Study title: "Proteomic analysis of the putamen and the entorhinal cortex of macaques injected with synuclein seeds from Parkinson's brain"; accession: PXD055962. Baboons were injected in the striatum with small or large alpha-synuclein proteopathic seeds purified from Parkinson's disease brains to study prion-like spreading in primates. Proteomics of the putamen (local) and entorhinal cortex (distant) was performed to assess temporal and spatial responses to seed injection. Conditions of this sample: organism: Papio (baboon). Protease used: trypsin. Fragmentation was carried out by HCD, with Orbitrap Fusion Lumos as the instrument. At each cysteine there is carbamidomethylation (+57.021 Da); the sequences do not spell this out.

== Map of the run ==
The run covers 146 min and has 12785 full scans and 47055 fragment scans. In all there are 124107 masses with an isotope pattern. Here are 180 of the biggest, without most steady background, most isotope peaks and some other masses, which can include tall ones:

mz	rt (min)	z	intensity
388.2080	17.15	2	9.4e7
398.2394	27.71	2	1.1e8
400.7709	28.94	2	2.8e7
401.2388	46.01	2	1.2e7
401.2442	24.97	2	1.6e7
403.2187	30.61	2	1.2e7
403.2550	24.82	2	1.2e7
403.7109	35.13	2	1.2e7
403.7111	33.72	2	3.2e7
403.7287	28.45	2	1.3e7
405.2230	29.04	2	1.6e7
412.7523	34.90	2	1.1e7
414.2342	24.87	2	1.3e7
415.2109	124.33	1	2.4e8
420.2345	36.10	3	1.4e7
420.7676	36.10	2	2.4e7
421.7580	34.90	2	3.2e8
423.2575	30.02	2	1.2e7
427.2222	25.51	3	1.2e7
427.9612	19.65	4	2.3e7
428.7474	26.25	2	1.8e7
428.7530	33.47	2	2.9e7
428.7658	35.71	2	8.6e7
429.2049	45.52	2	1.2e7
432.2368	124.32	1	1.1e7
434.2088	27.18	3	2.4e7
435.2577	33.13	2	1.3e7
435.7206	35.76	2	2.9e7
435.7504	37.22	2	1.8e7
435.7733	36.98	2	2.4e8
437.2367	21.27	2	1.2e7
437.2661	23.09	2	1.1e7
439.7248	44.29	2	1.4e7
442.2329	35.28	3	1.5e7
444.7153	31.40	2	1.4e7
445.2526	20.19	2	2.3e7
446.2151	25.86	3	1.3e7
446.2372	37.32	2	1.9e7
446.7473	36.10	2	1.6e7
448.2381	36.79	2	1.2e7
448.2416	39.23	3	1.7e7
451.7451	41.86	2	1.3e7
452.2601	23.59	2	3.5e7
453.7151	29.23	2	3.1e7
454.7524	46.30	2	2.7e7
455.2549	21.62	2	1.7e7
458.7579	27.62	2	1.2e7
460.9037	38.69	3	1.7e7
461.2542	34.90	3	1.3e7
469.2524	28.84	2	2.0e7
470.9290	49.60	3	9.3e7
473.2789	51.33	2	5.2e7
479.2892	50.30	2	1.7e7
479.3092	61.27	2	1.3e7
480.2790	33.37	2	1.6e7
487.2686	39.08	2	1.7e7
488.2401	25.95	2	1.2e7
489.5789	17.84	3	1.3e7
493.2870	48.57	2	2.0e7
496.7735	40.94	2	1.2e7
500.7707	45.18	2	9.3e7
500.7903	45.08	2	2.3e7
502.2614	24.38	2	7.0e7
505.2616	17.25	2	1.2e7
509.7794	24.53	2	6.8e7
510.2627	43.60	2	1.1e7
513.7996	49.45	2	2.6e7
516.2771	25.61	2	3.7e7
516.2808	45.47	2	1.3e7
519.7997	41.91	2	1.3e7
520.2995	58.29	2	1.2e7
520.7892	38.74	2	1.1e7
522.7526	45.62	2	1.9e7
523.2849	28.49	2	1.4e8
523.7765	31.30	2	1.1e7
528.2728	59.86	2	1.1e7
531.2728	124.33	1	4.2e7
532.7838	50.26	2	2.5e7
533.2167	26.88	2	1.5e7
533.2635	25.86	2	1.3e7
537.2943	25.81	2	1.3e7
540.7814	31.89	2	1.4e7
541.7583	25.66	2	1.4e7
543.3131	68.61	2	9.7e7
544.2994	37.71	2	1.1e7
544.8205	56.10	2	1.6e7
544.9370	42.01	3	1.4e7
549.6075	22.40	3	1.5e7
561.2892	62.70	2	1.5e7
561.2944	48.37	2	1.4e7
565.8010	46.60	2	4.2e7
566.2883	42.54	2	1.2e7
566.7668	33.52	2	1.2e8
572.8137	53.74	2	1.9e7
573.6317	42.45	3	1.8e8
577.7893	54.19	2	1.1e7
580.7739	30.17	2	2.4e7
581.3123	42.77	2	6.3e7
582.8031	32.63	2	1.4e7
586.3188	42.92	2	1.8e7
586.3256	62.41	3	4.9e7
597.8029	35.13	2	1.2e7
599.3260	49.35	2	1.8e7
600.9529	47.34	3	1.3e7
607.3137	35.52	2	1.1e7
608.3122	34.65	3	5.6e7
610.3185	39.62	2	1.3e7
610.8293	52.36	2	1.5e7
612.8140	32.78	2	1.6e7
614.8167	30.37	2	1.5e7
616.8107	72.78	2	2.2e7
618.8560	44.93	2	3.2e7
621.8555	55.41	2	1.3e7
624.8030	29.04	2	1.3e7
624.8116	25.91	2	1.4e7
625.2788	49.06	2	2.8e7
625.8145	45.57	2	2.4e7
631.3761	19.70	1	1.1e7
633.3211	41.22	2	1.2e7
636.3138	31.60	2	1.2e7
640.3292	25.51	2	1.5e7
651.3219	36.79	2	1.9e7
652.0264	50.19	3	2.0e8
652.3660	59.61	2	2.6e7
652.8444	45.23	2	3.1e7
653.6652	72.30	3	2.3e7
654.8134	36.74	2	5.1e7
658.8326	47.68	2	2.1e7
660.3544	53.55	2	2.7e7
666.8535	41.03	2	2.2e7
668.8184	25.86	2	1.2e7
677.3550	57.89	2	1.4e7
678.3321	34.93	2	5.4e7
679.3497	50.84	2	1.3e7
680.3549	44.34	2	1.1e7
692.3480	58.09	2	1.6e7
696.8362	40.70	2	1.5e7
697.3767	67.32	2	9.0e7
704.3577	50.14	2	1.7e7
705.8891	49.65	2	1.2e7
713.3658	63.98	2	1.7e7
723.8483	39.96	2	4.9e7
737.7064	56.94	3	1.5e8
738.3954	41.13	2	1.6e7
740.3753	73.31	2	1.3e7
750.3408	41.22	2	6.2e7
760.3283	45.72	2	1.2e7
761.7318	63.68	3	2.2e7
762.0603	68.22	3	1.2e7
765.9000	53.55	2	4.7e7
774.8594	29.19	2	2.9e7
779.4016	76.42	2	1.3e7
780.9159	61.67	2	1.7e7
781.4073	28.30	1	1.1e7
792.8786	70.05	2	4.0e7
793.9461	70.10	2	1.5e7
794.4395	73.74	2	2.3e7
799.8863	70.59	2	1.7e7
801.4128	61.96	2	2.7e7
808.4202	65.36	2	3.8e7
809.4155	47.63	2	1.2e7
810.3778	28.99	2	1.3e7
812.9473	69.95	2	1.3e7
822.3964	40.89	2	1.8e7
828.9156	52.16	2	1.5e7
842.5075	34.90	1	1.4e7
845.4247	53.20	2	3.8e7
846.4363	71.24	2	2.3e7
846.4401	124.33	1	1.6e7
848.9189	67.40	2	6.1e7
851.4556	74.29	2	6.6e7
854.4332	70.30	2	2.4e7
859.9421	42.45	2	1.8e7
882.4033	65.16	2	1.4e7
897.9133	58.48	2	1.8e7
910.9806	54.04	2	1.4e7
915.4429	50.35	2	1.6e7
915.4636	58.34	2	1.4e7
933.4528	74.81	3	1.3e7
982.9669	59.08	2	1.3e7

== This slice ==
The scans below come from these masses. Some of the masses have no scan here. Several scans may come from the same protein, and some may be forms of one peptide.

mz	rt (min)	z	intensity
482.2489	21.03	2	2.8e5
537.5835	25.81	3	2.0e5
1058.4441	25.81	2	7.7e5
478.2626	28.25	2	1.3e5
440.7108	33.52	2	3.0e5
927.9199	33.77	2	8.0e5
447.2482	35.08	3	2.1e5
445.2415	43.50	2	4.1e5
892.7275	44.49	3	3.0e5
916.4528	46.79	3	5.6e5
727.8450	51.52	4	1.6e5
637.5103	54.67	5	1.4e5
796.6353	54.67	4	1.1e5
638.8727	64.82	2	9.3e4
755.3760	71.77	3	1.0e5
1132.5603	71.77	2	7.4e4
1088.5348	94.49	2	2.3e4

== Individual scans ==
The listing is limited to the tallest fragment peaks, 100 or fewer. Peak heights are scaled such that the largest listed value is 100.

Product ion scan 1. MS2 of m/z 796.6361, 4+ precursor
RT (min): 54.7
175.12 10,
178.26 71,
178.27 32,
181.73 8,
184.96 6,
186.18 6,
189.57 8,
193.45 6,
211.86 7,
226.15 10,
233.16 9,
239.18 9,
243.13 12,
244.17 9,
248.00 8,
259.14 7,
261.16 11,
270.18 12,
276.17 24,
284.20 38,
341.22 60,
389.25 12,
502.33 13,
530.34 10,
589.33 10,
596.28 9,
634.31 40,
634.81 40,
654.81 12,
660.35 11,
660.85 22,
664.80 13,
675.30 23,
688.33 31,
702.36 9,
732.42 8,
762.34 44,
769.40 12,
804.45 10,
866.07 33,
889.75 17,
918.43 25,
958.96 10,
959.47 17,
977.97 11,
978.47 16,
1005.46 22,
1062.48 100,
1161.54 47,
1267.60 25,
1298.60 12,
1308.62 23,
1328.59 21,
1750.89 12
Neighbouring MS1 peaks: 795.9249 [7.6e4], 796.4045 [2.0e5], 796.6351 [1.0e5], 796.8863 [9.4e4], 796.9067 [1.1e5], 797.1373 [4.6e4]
Annotated peaks:
341.22  y3
634.81  y11++ isotope
634.31  y11++
688.33  int PKAEFD
1267.60  y11
276.17  b2
959.47  b17++ isotope
978.47  y17++ isotope
389.25  b3
769.40  y6
977.97  y17++
589.33  b5
226.15  y2-H2O
958.96  b17++
244.17  y2
259.14  b2-NH3
Putative peptide: FKLEAPDADELPKAEFDPGQDTYQHPPK (fairly high, 90%)
From: Aconitate hydratase, mitochondrial (ACO2, A0A096NKA9, Papio anubis)

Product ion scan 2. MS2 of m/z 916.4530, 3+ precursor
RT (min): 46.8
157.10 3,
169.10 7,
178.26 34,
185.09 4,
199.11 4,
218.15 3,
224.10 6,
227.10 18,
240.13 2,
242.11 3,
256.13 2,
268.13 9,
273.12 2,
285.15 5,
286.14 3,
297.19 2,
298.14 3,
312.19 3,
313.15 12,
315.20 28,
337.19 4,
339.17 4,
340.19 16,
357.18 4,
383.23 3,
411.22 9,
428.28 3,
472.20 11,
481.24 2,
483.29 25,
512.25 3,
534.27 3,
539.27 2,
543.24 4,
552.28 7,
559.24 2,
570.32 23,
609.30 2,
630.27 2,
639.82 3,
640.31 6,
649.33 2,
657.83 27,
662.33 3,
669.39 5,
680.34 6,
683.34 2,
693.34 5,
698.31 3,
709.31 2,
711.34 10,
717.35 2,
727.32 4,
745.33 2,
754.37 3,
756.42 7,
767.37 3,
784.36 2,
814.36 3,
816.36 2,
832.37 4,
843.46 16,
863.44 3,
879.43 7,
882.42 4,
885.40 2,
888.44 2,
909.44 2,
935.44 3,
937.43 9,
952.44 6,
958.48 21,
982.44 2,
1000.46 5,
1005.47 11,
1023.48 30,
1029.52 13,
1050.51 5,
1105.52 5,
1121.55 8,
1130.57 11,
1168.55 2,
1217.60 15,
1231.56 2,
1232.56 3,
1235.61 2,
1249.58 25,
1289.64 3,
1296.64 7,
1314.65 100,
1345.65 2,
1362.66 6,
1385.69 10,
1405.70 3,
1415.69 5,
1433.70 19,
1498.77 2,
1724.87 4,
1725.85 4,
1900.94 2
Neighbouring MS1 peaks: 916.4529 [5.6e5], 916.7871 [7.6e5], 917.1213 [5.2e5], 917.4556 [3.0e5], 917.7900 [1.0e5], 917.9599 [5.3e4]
Annotated peaks:
1314.65  y14
1023.48  b13
315.20  y3
657.83  y14++
1249.58  b15
483.29  y5
570.32  y6
958.48  y10
1433.70  b17
227.10  int PE
843.46  y9
340.19  int PEL
1217.60  y13
1029.52  y11
313.15  b4
1130.57  y12
1005.47  b13-H2O
472.20  int PSTAD
1385.69  y15
411.22  int APEL
268.13  int PST-H2O
1296.64  y14-H2O
169.10  int PA
552.28  b7
756.42  y8
952.44  b12
224.10  b3-H2O
1362.66  b16
680.34  b9
1415.69  b17-H2O
693.34  y15++
285.15  a4
669.39  y7
199.11  int PE-CO
357.18  int APST
185.09  int SP
337.19  int PAPA
1724.87  y18
242.11  b3
534.27  b7-H2O
662.33  b9-H2O
286.14  int PST
1405.70  a17
157.10  int SP-CO
298.14  int APE
218.15  y2
767.37  b10
1232.56  b15-NH3
1498.77  y16
256.13  int SPA
559.24  int PSTADS
609.30  b8
240.13  int APA
1231.56  b15-H2O
297.19  y3-H2O
481.24  b6
273.12  int SGQ
Putative peptide: GSPAPAAGASGQAPELAPSTADSSVSPAPAK (high, 99%)
From: Neural cell adhesion molecule 1 (NCAM1, A0A2I3NI70, Papio anubis)

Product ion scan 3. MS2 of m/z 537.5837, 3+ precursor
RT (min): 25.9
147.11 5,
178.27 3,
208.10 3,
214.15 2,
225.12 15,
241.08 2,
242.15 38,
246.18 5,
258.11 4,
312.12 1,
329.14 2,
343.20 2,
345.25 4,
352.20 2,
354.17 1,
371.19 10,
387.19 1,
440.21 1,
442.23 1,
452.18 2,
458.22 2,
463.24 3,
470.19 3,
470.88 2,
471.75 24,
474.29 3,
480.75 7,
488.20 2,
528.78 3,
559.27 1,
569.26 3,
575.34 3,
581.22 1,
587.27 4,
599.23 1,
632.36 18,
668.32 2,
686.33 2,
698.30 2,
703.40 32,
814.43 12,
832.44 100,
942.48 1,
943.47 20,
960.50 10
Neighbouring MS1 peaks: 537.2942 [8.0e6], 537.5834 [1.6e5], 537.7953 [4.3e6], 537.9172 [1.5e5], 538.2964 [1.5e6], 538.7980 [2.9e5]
Annotated peaks:
470.88  y12+++
Putative peptide: LSPNDEDIHTANER (low, 60%) / TEQEVVEGM[Oxidation]DISTR via the M+1 peak (very low, 15%)
From: Argininosuccinate lyase (ASL, A0A8I5R8Z7, Papio anubis), if the peptide is right
Probably co-isolated: IQEAGTEVVK (2+, m/z 537.29): y1 147.11, b2 242.15, y2 246.18, y3 345.25, b3 371.19, b4 442.23, y4 474.29, y5 575.34, y6 632.36, y7 703.40, y8 832.44, y9 960.50

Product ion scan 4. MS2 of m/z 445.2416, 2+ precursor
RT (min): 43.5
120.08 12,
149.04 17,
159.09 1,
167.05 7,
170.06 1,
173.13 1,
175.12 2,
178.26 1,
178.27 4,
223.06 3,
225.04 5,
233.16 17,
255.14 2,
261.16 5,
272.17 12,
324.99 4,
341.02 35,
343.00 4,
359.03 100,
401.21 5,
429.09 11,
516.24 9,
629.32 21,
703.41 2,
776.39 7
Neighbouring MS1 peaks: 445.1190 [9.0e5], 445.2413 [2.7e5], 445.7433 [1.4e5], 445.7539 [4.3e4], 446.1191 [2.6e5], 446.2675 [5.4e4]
Annotated peaks:
629.32  y5
233.16  a2
272.17  y2
120.08  imm. F
516.24  y4
776.39  y6
401.21  y3
261.16  b2
255.14  y2-NH3
175.12  y1
Putative peptide: LFIDEPR (high, 99%)
From: Alanine--tRNA ligase (AARS, A0A096NPI6, Papio anubis)

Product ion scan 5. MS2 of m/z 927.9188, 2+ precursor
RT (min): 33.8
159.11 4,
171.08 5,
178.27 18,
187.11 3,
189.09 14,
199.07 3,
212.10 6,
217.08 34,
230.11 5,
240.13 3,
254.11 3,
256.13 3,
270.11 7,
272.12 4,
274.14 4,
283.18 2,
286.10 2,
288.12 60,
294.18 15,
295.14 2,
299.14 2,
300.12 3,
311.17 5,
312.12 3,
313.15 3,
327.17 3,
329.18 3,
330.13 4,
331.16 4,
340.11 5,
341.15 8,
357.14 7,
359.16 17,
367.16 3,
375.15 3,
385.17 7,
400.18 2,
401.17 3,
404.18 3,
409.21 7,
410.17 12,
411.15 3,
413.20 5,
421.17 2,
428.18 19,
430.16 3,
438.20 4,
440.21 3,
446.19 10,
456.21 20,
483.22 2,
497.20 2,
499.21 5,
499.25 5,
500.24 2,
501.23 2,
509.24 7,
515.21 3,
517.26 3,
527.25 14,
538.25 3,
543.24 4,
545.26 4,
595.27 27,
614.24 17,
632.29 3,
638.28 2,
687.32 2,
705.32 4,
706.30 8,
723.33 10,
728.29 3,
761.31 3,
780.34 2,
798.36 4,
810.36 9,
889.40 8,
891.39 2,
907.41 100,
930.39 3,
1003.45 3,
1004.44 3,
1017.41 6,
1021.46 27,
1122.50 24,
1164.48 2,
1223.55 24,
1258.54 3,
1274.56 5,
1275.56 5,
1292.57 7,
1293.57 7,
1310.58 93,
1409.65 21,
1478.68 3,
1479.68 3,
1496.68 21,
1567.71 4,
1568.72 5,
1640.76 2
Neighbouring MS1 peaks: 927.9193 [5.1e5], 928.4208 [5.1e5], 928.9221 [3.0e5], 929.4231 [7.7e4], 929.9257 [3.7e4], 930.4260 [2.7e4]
Annotated peaks:
907.41  y8
1310.58  y12
288.12  b3
217.08  b2
595.27  y5
1021.46  y9
1122.50  y10
1223.55  y11
1409.65  y13
1496.68  y14
428.18  b5-H2O
614.24  int PSQGED
359.16  b4
294.18  y2
527.25  b6-H2O
189.09  a2
723.33  y6
446.19  b5
810.36  y7
889.40  y8-H2O
706.30  y6-NH3
341.15  b4-H2O
1293.57  y12-H2O isotope
409.21  y3
270.11  b3-H2O
1292.57  y12-H2O
212.10  int NP
230.11  int AAS
499.21  int PSQGE
1568.72  y15 isotope
545.26  b6
274.14  int SVS
272.12  int EAA
1567.71  y15
331.16  a4
159.11  int SV-CO
256.13  int SVS-H2O
1004.44  y9-NH3
517.26  a6
1003.45  y9-H2O
430.16  int QGED
187.11  int SV
313.15  int TNP
404.18  int STTN
1479.68  y14-H2O isotope
254.11  int EAA-H2O
538.25  y4
632.29  b7
199.07  b2-H2O
1478.68  y14-H2O
329.18  int AASV
400.18  int TNPS
295.14  int TNP-H2O
299.14  int NPS
Putative peptide: SEAASVSTTNPSQGEDFK (high, 99%)
From: Neural cell adhesion molecule 1 (NCAM1, A0A2I3NI70, Papio anubis)

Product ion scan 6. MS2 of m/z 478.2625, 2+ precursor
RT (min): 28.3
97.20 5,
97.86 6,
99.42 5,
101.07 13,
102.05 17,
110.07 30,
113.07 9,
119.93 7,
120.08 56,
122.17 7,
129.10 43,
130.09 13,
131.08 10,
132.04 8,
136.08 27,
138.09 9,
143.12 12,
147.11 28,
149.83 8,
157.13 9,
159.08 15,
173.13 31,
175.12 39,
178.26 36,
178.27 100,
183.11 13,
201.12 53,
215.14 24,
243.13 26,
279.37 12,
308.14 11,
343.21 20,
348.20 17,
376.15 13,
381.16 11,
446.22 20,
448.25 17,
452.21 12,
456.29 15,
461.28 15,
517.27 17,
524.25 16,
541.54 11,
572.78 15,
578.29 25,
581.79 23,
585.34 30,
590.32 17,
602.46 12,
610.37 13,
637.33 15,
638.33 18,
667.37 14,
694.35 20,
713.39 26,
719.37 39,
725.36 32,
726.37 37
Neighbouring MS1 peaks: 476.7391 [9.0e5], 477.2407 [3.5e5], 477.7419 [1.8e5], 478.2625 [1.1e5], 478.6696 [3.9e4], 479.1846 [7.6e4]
Annotated peaks:
175.12  y1
585.34  y5
243.13  b2
713.39  y6
215.14  a2
343.21  y3
102.05  imm. E
348.20  y6-H2O++
456.29  y4
101.07  imm. Q
Putative peptide: LEQELPAR (high, 98%)
From: Neuronal pentraxin receptor (NPTXR, A0A096NK41, Papio anubis)

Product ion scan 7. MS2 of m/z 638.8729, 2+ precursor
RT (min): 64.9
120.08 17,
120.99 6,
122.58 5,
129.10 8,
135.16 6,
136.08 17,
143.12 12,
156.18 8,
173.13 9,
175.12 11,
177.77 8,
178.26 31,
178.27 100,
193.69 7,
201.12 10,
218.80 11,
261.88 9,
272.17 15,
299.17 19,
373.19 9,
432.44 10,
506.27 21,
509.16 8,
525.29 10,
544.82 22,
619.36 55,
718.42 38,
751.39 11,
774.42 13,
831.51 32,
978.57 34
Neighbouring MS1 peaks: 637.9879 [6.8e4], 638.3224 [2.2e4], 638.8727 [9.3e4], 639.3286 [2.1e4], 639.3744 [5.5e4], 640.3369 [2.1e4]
Annotated peaks:
619.36  y5
718.42  y6
978.57  y8
831.51  y7
506.27  y4
299.17  b3
120.08  imm. F
136.08  imm. Y
272.17  y2
143.12  a2
175.12  y1
Putative peptide: VAQFLVIYAPR (high, 99%)
From: RAB3 GTPase activating non-catalytic protein subunit 2 (RAB3GAP2, A0A096MSR7, Papio anubis)

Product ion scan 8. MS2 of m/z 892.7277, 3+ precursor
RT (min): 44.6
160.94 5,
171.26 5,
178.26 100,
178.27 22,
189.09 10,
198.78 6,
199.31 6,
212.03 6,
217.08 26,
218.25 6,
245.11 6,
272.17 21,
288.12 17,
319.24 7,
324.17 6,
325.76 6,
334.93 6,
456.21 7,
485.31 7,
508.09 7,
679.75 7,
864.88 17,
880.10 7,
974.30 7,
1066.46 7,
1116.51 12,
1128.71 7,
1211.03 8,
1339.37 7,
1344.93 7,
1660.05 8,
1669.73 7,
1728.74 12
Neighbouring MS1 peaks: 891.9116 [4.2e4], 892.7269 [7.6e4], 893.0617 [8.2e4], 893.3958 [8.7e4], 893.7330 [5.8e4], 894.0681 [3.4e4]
Relative to scan 5, this peptide measures about 821.34 Da heavier. The peaks in common include that scan's b2 and b3. Moved by the same mass: that scan's y8 to 1728.74 (y15 here).
Annotated peaks:
217.08  b2
864.88  y15++
288.12  b3
1728.74  y15
189.09  a2
1066.46  y19++
Putative peptide: SEAASVSTTNPSQGEDFKMDEGNFK (low, 60%)
From: Neural cell adhesion molecule 1 (NCAM1, A0A2I3NI70, Papio anubis), if the peptide is right

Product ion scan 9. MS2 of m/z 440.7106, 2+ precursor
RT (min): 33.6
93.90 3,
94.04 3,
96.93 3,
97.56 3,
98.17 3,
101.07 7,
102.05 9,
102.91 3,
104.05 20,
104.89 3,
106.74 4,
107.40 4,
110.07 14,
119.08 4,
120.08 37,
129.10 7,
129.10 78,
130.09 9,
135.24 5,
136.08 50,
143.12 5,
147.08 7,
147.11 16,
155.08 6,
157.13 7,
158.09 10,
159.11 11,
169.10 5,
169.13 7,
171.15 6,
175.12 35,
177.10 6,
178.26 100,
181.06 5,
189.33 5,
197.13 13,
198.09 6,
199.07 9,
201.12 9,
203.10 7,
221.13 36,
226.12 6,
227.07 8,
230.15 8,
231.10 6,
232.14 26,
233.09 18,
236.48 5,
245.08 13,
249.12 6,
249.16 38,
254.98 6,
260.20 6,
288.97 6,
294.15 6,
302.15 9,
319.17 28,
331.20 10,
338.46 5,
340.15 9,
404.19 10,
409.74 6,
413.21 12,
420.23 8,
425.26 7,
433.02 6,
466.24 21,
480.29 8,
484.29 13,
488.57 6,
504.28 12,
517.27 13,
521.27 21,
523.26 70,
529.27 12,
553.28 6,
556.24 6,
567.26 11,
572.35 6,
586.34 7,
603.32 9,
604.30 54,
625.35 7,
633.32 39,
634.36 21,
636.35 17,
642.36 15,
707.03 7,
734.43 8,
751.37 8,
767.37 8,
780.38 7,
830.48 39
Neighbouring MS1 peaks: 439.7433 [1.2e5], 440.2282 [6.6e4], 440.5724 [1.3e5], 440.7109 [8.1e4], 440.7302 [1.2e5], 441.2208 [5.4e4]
Annotated peaks:
523.26  y5
120.08  imm. F
175.12  y1
319.17  y3
232.14  y2
466.24  y4
636.35  y6
245.08  b2
158.09  y1-NH3
102.05  a1
302.15  y3-NH3
340.15  b3-H2O
751.37  y7
227.07  b2-H2O
Putative peptide: EDLGFSGR (high, 99%)
From: G protein-coupled receptor 37 (GPR37, A0A8I5R605, Papio anubis)
Probably co-isolated: METKPVITCLK (3+, m/z 440.57): y1 147.11, y2 260.20, y3 420.23, y4 521.27, y5 634.36, y7 830.48

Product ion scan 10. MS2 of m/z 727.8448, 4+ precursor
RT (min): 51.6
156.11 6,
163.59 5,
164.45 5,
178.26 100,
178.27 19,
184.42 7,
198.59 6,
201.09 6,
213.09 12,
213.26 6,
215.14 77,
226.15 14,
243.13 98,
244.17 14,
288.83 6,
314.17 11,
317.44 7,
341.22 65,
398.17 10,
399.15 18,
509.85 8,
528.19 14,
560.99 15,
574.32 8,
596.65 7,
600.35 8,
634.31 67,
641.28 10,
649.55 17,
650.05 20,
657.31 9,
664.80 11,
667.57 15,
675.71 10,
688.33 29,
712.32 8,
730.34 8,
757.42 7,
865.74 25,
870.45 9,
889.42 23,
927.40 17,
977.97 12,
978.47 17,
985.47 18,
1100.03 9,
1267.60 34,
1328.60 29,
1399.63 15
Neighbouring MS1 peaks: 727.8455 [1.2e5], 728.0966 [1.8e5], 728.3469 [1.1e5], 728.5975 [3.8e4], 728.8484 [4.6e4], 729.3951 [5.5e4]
Against scan 1, the neutral mass is about 275.17 Da lighter. Recurring here: scan 1's y2, y3, y11, y11++ and y17++. Shifted by that mass: that scan's b5 to 314.17 (b3 here).
Annotated peaks:
243.13  b2
215.14  a2
634.31  y11++
341.22  y3
1267.60  y11
688.33  int PKAEFD
865.74  y23+++
889.42  y24+++
985.47  y8
399.15  int PDAD
978.47  y17++ isotope
649.55  y23++++
226.15  y2-H2O
528.19  int PDADE
244.17  y2
213.09  int PD
977.97  y17++
314.17  b3
641.28  int PDADEL
398.17  int DPGQ
870.45  y7
201.09  int EA
Putative peptide: LEAPDADELPKAEFDPGQDTYQHPPK (fairly high, 90%)
From: Aconitate hydratase, mitochondrial (ACO2, A0A096NKA9, Papio anubis)

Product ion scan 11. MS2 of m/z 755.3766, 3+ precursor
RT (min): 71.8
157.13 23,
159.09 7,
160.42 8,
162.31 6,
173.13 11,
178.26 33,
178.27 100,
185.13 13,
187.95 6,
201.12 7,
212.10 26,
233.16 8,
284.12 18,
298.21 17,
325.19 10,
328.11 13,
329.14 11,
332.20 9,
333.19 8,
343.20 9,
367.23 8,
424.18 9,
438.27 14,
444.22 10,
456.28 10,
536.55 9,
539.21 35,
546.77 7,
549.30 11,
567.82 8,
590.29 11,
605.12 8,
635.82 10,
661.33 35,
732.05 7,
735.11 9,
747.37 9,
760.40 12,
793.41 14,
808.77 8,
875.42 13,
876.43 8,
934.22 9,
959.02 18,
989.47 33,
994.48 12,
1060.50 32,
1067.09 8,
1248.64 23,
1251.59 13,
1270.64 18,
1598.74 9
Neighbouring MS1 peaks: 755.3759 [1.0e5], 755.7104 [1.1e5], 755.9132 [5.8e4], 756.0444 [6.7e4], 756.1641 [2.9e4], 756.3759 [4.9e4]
Annotated peaks:
539.21  int PNPDD
661.33  y5
989.47  y8
1060.50  y9
157.13  a2
1270.64  y11
298.21  b3
438.27  b5-H2O
185.13  b2
328.11  int PDD
875.42  y7
760.40  y6
994.48  b10
329.14  int NDV
590.29  y4
456.28  b5
444.22  y3-NH3
635.82  y11++
424.18  int PNPD
333.19  y2
367.23  b4-H2O
159.09  imm. W
Putative peptide: ALLSAPNPDDPLANDVAEQWK (high, 99%)
From: E2 ubiquitin-conjugating enzyme (UBE2N, A0A8I5MW31, Papio anubis)

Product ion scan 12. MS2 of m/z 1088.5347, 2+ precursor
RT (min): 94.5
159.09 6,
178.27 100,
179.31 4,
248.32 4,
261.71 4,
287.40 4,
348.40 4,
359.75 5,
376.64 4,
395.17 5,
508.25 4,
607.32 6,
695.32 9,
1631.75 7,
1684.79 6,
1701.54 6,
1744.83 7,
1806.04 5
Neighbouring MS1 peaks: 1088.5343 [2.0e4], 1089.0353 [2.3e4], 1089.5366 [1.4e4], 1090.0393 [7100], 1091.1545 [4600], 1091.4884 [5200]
Annotated peaks:
695.32  b13++
1631.75  b15
1744.83  b16
607.32  b6
159.09  imm. W
395.17  b4
508.25  b5
Putative peptide: DAAHLVNQDDPNVLEIWNL (fairly high, 90%)
From: Alanine--tRNA ligase (AARS, A0A096NPI6, Papio anubis)

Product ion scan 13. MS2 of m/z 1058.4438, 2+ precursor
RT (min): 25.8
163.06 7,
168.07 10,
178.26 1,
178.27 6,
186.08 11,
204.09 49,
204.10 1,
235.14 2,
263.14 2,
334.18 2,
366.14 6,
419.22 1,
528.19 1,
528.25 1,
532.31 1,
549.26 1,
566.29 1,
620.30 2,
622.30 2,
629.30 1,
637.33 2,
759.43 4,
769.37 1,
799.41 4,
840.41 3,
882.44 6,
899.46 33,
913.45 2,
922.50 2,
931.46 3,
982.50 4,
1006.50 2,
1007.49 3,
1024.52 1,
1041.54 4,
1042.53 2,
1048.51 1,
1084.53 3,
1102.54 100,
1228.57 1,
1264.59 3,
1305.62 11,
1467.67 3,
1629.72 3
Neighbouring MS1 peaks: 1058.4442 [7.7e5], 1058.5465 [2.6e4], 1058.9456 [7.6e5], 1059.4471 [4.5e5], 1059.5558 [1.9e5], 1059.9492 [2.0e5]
Annotated peaks:
1102.54  Y1
204.09  HexNAc oxonium
899.46  Y0
186.08  HexNAc-H2O oxonium
1305.62  Y2
168.07  HexNAc-2H2O oxonium
366.14  HexHexNAc oxonium
1467.67  Y3
1629.72  Y4
235.14  a2
637.33  y6
620.30  y6-NH3
334.18  b3
263.14  b2
528.19  Hex2HexNAc oxonium
549.26  y5-NH3
419.22  y4
566.29  y5
Putative peptide: YVAFN[Glycan:HexNAc2Hex5]GTK (fairly high, 90%)
From: Neurofascin (NFASC, A0A096N2T9, Papio anubis)

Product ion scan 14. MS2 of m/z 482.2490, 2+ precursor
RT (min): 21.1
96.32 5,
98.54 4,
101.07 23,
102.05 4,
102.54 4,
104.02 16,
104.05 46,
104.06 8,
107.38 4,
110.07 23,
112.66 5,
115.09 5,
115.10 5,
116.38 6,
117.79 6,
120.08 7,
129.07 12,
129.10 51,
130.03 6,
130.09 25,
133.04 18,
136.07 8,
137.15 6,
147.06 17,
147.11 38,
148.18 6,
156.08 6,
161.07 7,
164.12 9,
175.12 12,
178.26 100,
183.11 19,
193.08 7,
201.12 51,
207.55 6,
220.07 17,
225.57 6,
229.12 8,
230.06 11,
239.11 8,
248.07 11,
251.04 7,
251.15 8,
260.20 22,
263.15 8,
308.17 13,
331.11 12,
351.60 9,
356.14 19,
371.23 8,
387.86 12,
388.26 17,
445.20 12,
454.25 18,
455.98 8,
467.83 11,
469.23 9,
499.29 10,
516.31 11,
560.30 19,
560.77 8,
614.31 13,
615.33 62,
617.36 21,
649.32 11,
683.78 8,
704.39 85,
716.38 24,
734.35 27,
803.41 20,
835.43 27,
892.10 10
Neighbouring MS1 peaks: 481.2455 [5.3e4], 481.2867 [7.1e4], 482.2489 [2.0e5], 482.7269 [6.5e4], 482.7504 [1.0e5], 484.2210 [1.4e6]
Annotated peaks:
704.39  y6
129.10  y1-H2O
104.05  imm. M
147.11  y1
835.43  y7
130.09  y1-NH3
101.07  a2
260.20  y2
617.36  y5
388.26  y3
445.20  int STQQ
129.07  b2
516.31  y4
499.29  y4-NH3
371.23  y3-NH3
Putative peptide: GAMSTQQIK (high, 99%)
From: Alanine--tRNA ligase (AARS, A0A096NPI6, Papio anubis)

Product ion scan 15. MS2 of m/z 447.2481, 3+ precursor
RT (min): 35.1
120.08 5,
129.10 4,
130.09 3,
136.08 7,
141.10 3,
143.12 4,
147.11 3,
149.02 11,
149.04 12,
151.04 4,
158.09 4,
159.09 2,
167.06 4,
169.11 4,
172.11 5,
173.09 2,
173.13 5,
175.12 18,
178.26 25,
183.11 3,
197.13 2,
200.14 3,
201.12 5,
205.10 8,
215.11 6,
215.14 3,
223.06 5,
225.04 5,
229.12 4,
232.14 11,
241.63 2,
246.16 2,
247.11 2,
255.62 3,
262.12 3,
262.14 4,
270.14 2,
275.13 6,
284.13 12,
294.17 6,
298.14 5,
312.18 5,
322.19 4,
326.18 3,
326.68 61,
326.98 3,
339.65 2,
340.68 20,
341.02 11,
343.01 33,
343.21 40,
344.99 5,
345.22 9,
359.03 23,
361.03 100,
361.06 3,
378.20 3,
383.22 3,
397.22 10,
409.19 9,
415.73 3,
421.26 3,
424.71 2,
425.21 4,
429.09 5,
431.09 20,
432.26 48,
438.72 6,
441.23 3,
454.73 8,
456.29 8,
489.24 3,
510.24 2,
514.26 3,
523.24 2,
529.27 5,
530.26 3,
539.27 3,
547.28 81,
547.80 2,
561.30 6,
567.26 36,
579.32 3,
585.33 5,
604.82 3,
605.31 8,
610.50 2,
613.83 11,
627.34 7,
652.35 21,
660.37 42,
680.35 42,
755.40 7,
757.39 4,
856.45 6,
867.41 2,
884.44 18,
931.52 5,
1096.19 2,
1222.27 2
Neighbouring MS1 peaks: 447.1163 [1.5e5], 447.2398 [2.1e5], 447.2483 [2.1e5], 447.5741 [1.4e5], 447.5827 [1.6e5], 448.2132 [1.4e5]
Compared with scan 6, this peptide measures about 384.21 Da heavier. The peaks in common include scan 6's y1, y3, y4 and y5. Moved by the same mass: that scan's b2 to 627.34 (b5 here).
Annotated peaks:
343.21  y3
884.44  b7
175.12  y1
613.83  y10++
456.29  y4
605.31  y10-NH3++
627.34  b5
755.40  b6
856.45  a7
172.11  y3++
201.12  a2
585.33  y5
229.12  b2
158.09  y1-NH3
326.18  y3-NH3
604.82  y10-H2O++
378.20  b6++
867.41  b7-NH3
246.16  y2
547.80  b9++
Putative peptide: IDRLEQELPAR (high, 99%)
From: Neuronal pentraxin receptor (NPTXR, A0A096NK41, Papio anubis)

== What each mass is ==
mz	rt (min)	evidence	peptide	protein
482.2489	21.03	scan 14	GAMSTQQIK	AARS
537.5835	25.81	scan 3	LSPNDEDIHTANER (uncertain)	ASL, if the peptide is right
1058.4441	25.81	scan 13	YVAFN[Glycan:HexNAc2Hex5]GTK	NFASC
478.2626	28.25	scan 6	LEQELPAR	NPTXR
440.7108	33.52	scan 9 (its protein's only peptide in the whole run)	EDLGFSGR	GPR37 (rests on one peptide)
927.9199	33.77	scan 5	SEAASVSTTNPSQGEDFK	NCAM1
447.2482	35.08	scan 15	IDRLEQELPAR	NPTXR
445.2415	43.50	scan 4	LFIDEPR	AARS
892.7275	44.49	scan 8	SEAASVSTTNPSQGEDFKMDEGNFK (uncertain)	NCAM1, if the peptide is right
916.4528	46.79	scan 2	GSPAPAAGASGQAPELAPSTADSSVSPAPAK	NCAM1
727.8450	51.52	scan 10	LEAPDADELPKAEFDPGQDTYQHPPK	ACO2
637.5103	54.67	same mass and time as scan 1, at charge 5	FKLEAPDADELPKAEFDPGQDTYQHPPK	ACO2
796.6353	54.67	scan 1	FKLEAPDADELPKAEFDPGQDTYQHPPK	ACO2
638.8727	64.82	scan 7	VAQFLVIYAPR	RAB3GAP2
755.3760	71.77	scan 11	ALLSAPNPDDPLANDVAEQWK	UBE2N
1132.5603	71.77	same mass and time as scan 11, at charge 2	ALLSAPNPDDPLANDVAEQWK	UBE2N
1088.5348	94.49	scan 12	DAAHLVNQDDPNVLEIWNL	AARS

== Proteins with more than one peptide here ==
- Scans 1 and 10: 2 peptides of Aconitate hydratase, mitochondrial (ACO2, A0A096NKA9, Papio anubis). These scans cover residues 568-595 of its 826 residues.
- Scans 2 and 5: 2 peptides of Neural cell adhesion molecule 1 (NCAM1, A0A2I3NI70, Papio anubis). These scans cover residues 1077-1094 and 1116-1146 of its 1187 residues. Scan 8 may belong here too.
- Scans 4, 12 and 14: 3 peptides of Alanine--tRNA ligase (AARS, A0A096NPI6, Papio anubis). These scans cover residues 199-217, 591-597 and 642-650 of its 968 residues.
- Scans 6 and 15: 2 peptides of Neuronal pentraxin receptor (NPTXR, A0A096NK41, Papio anubis). These scans cover residues 204-214 of its 500 residues.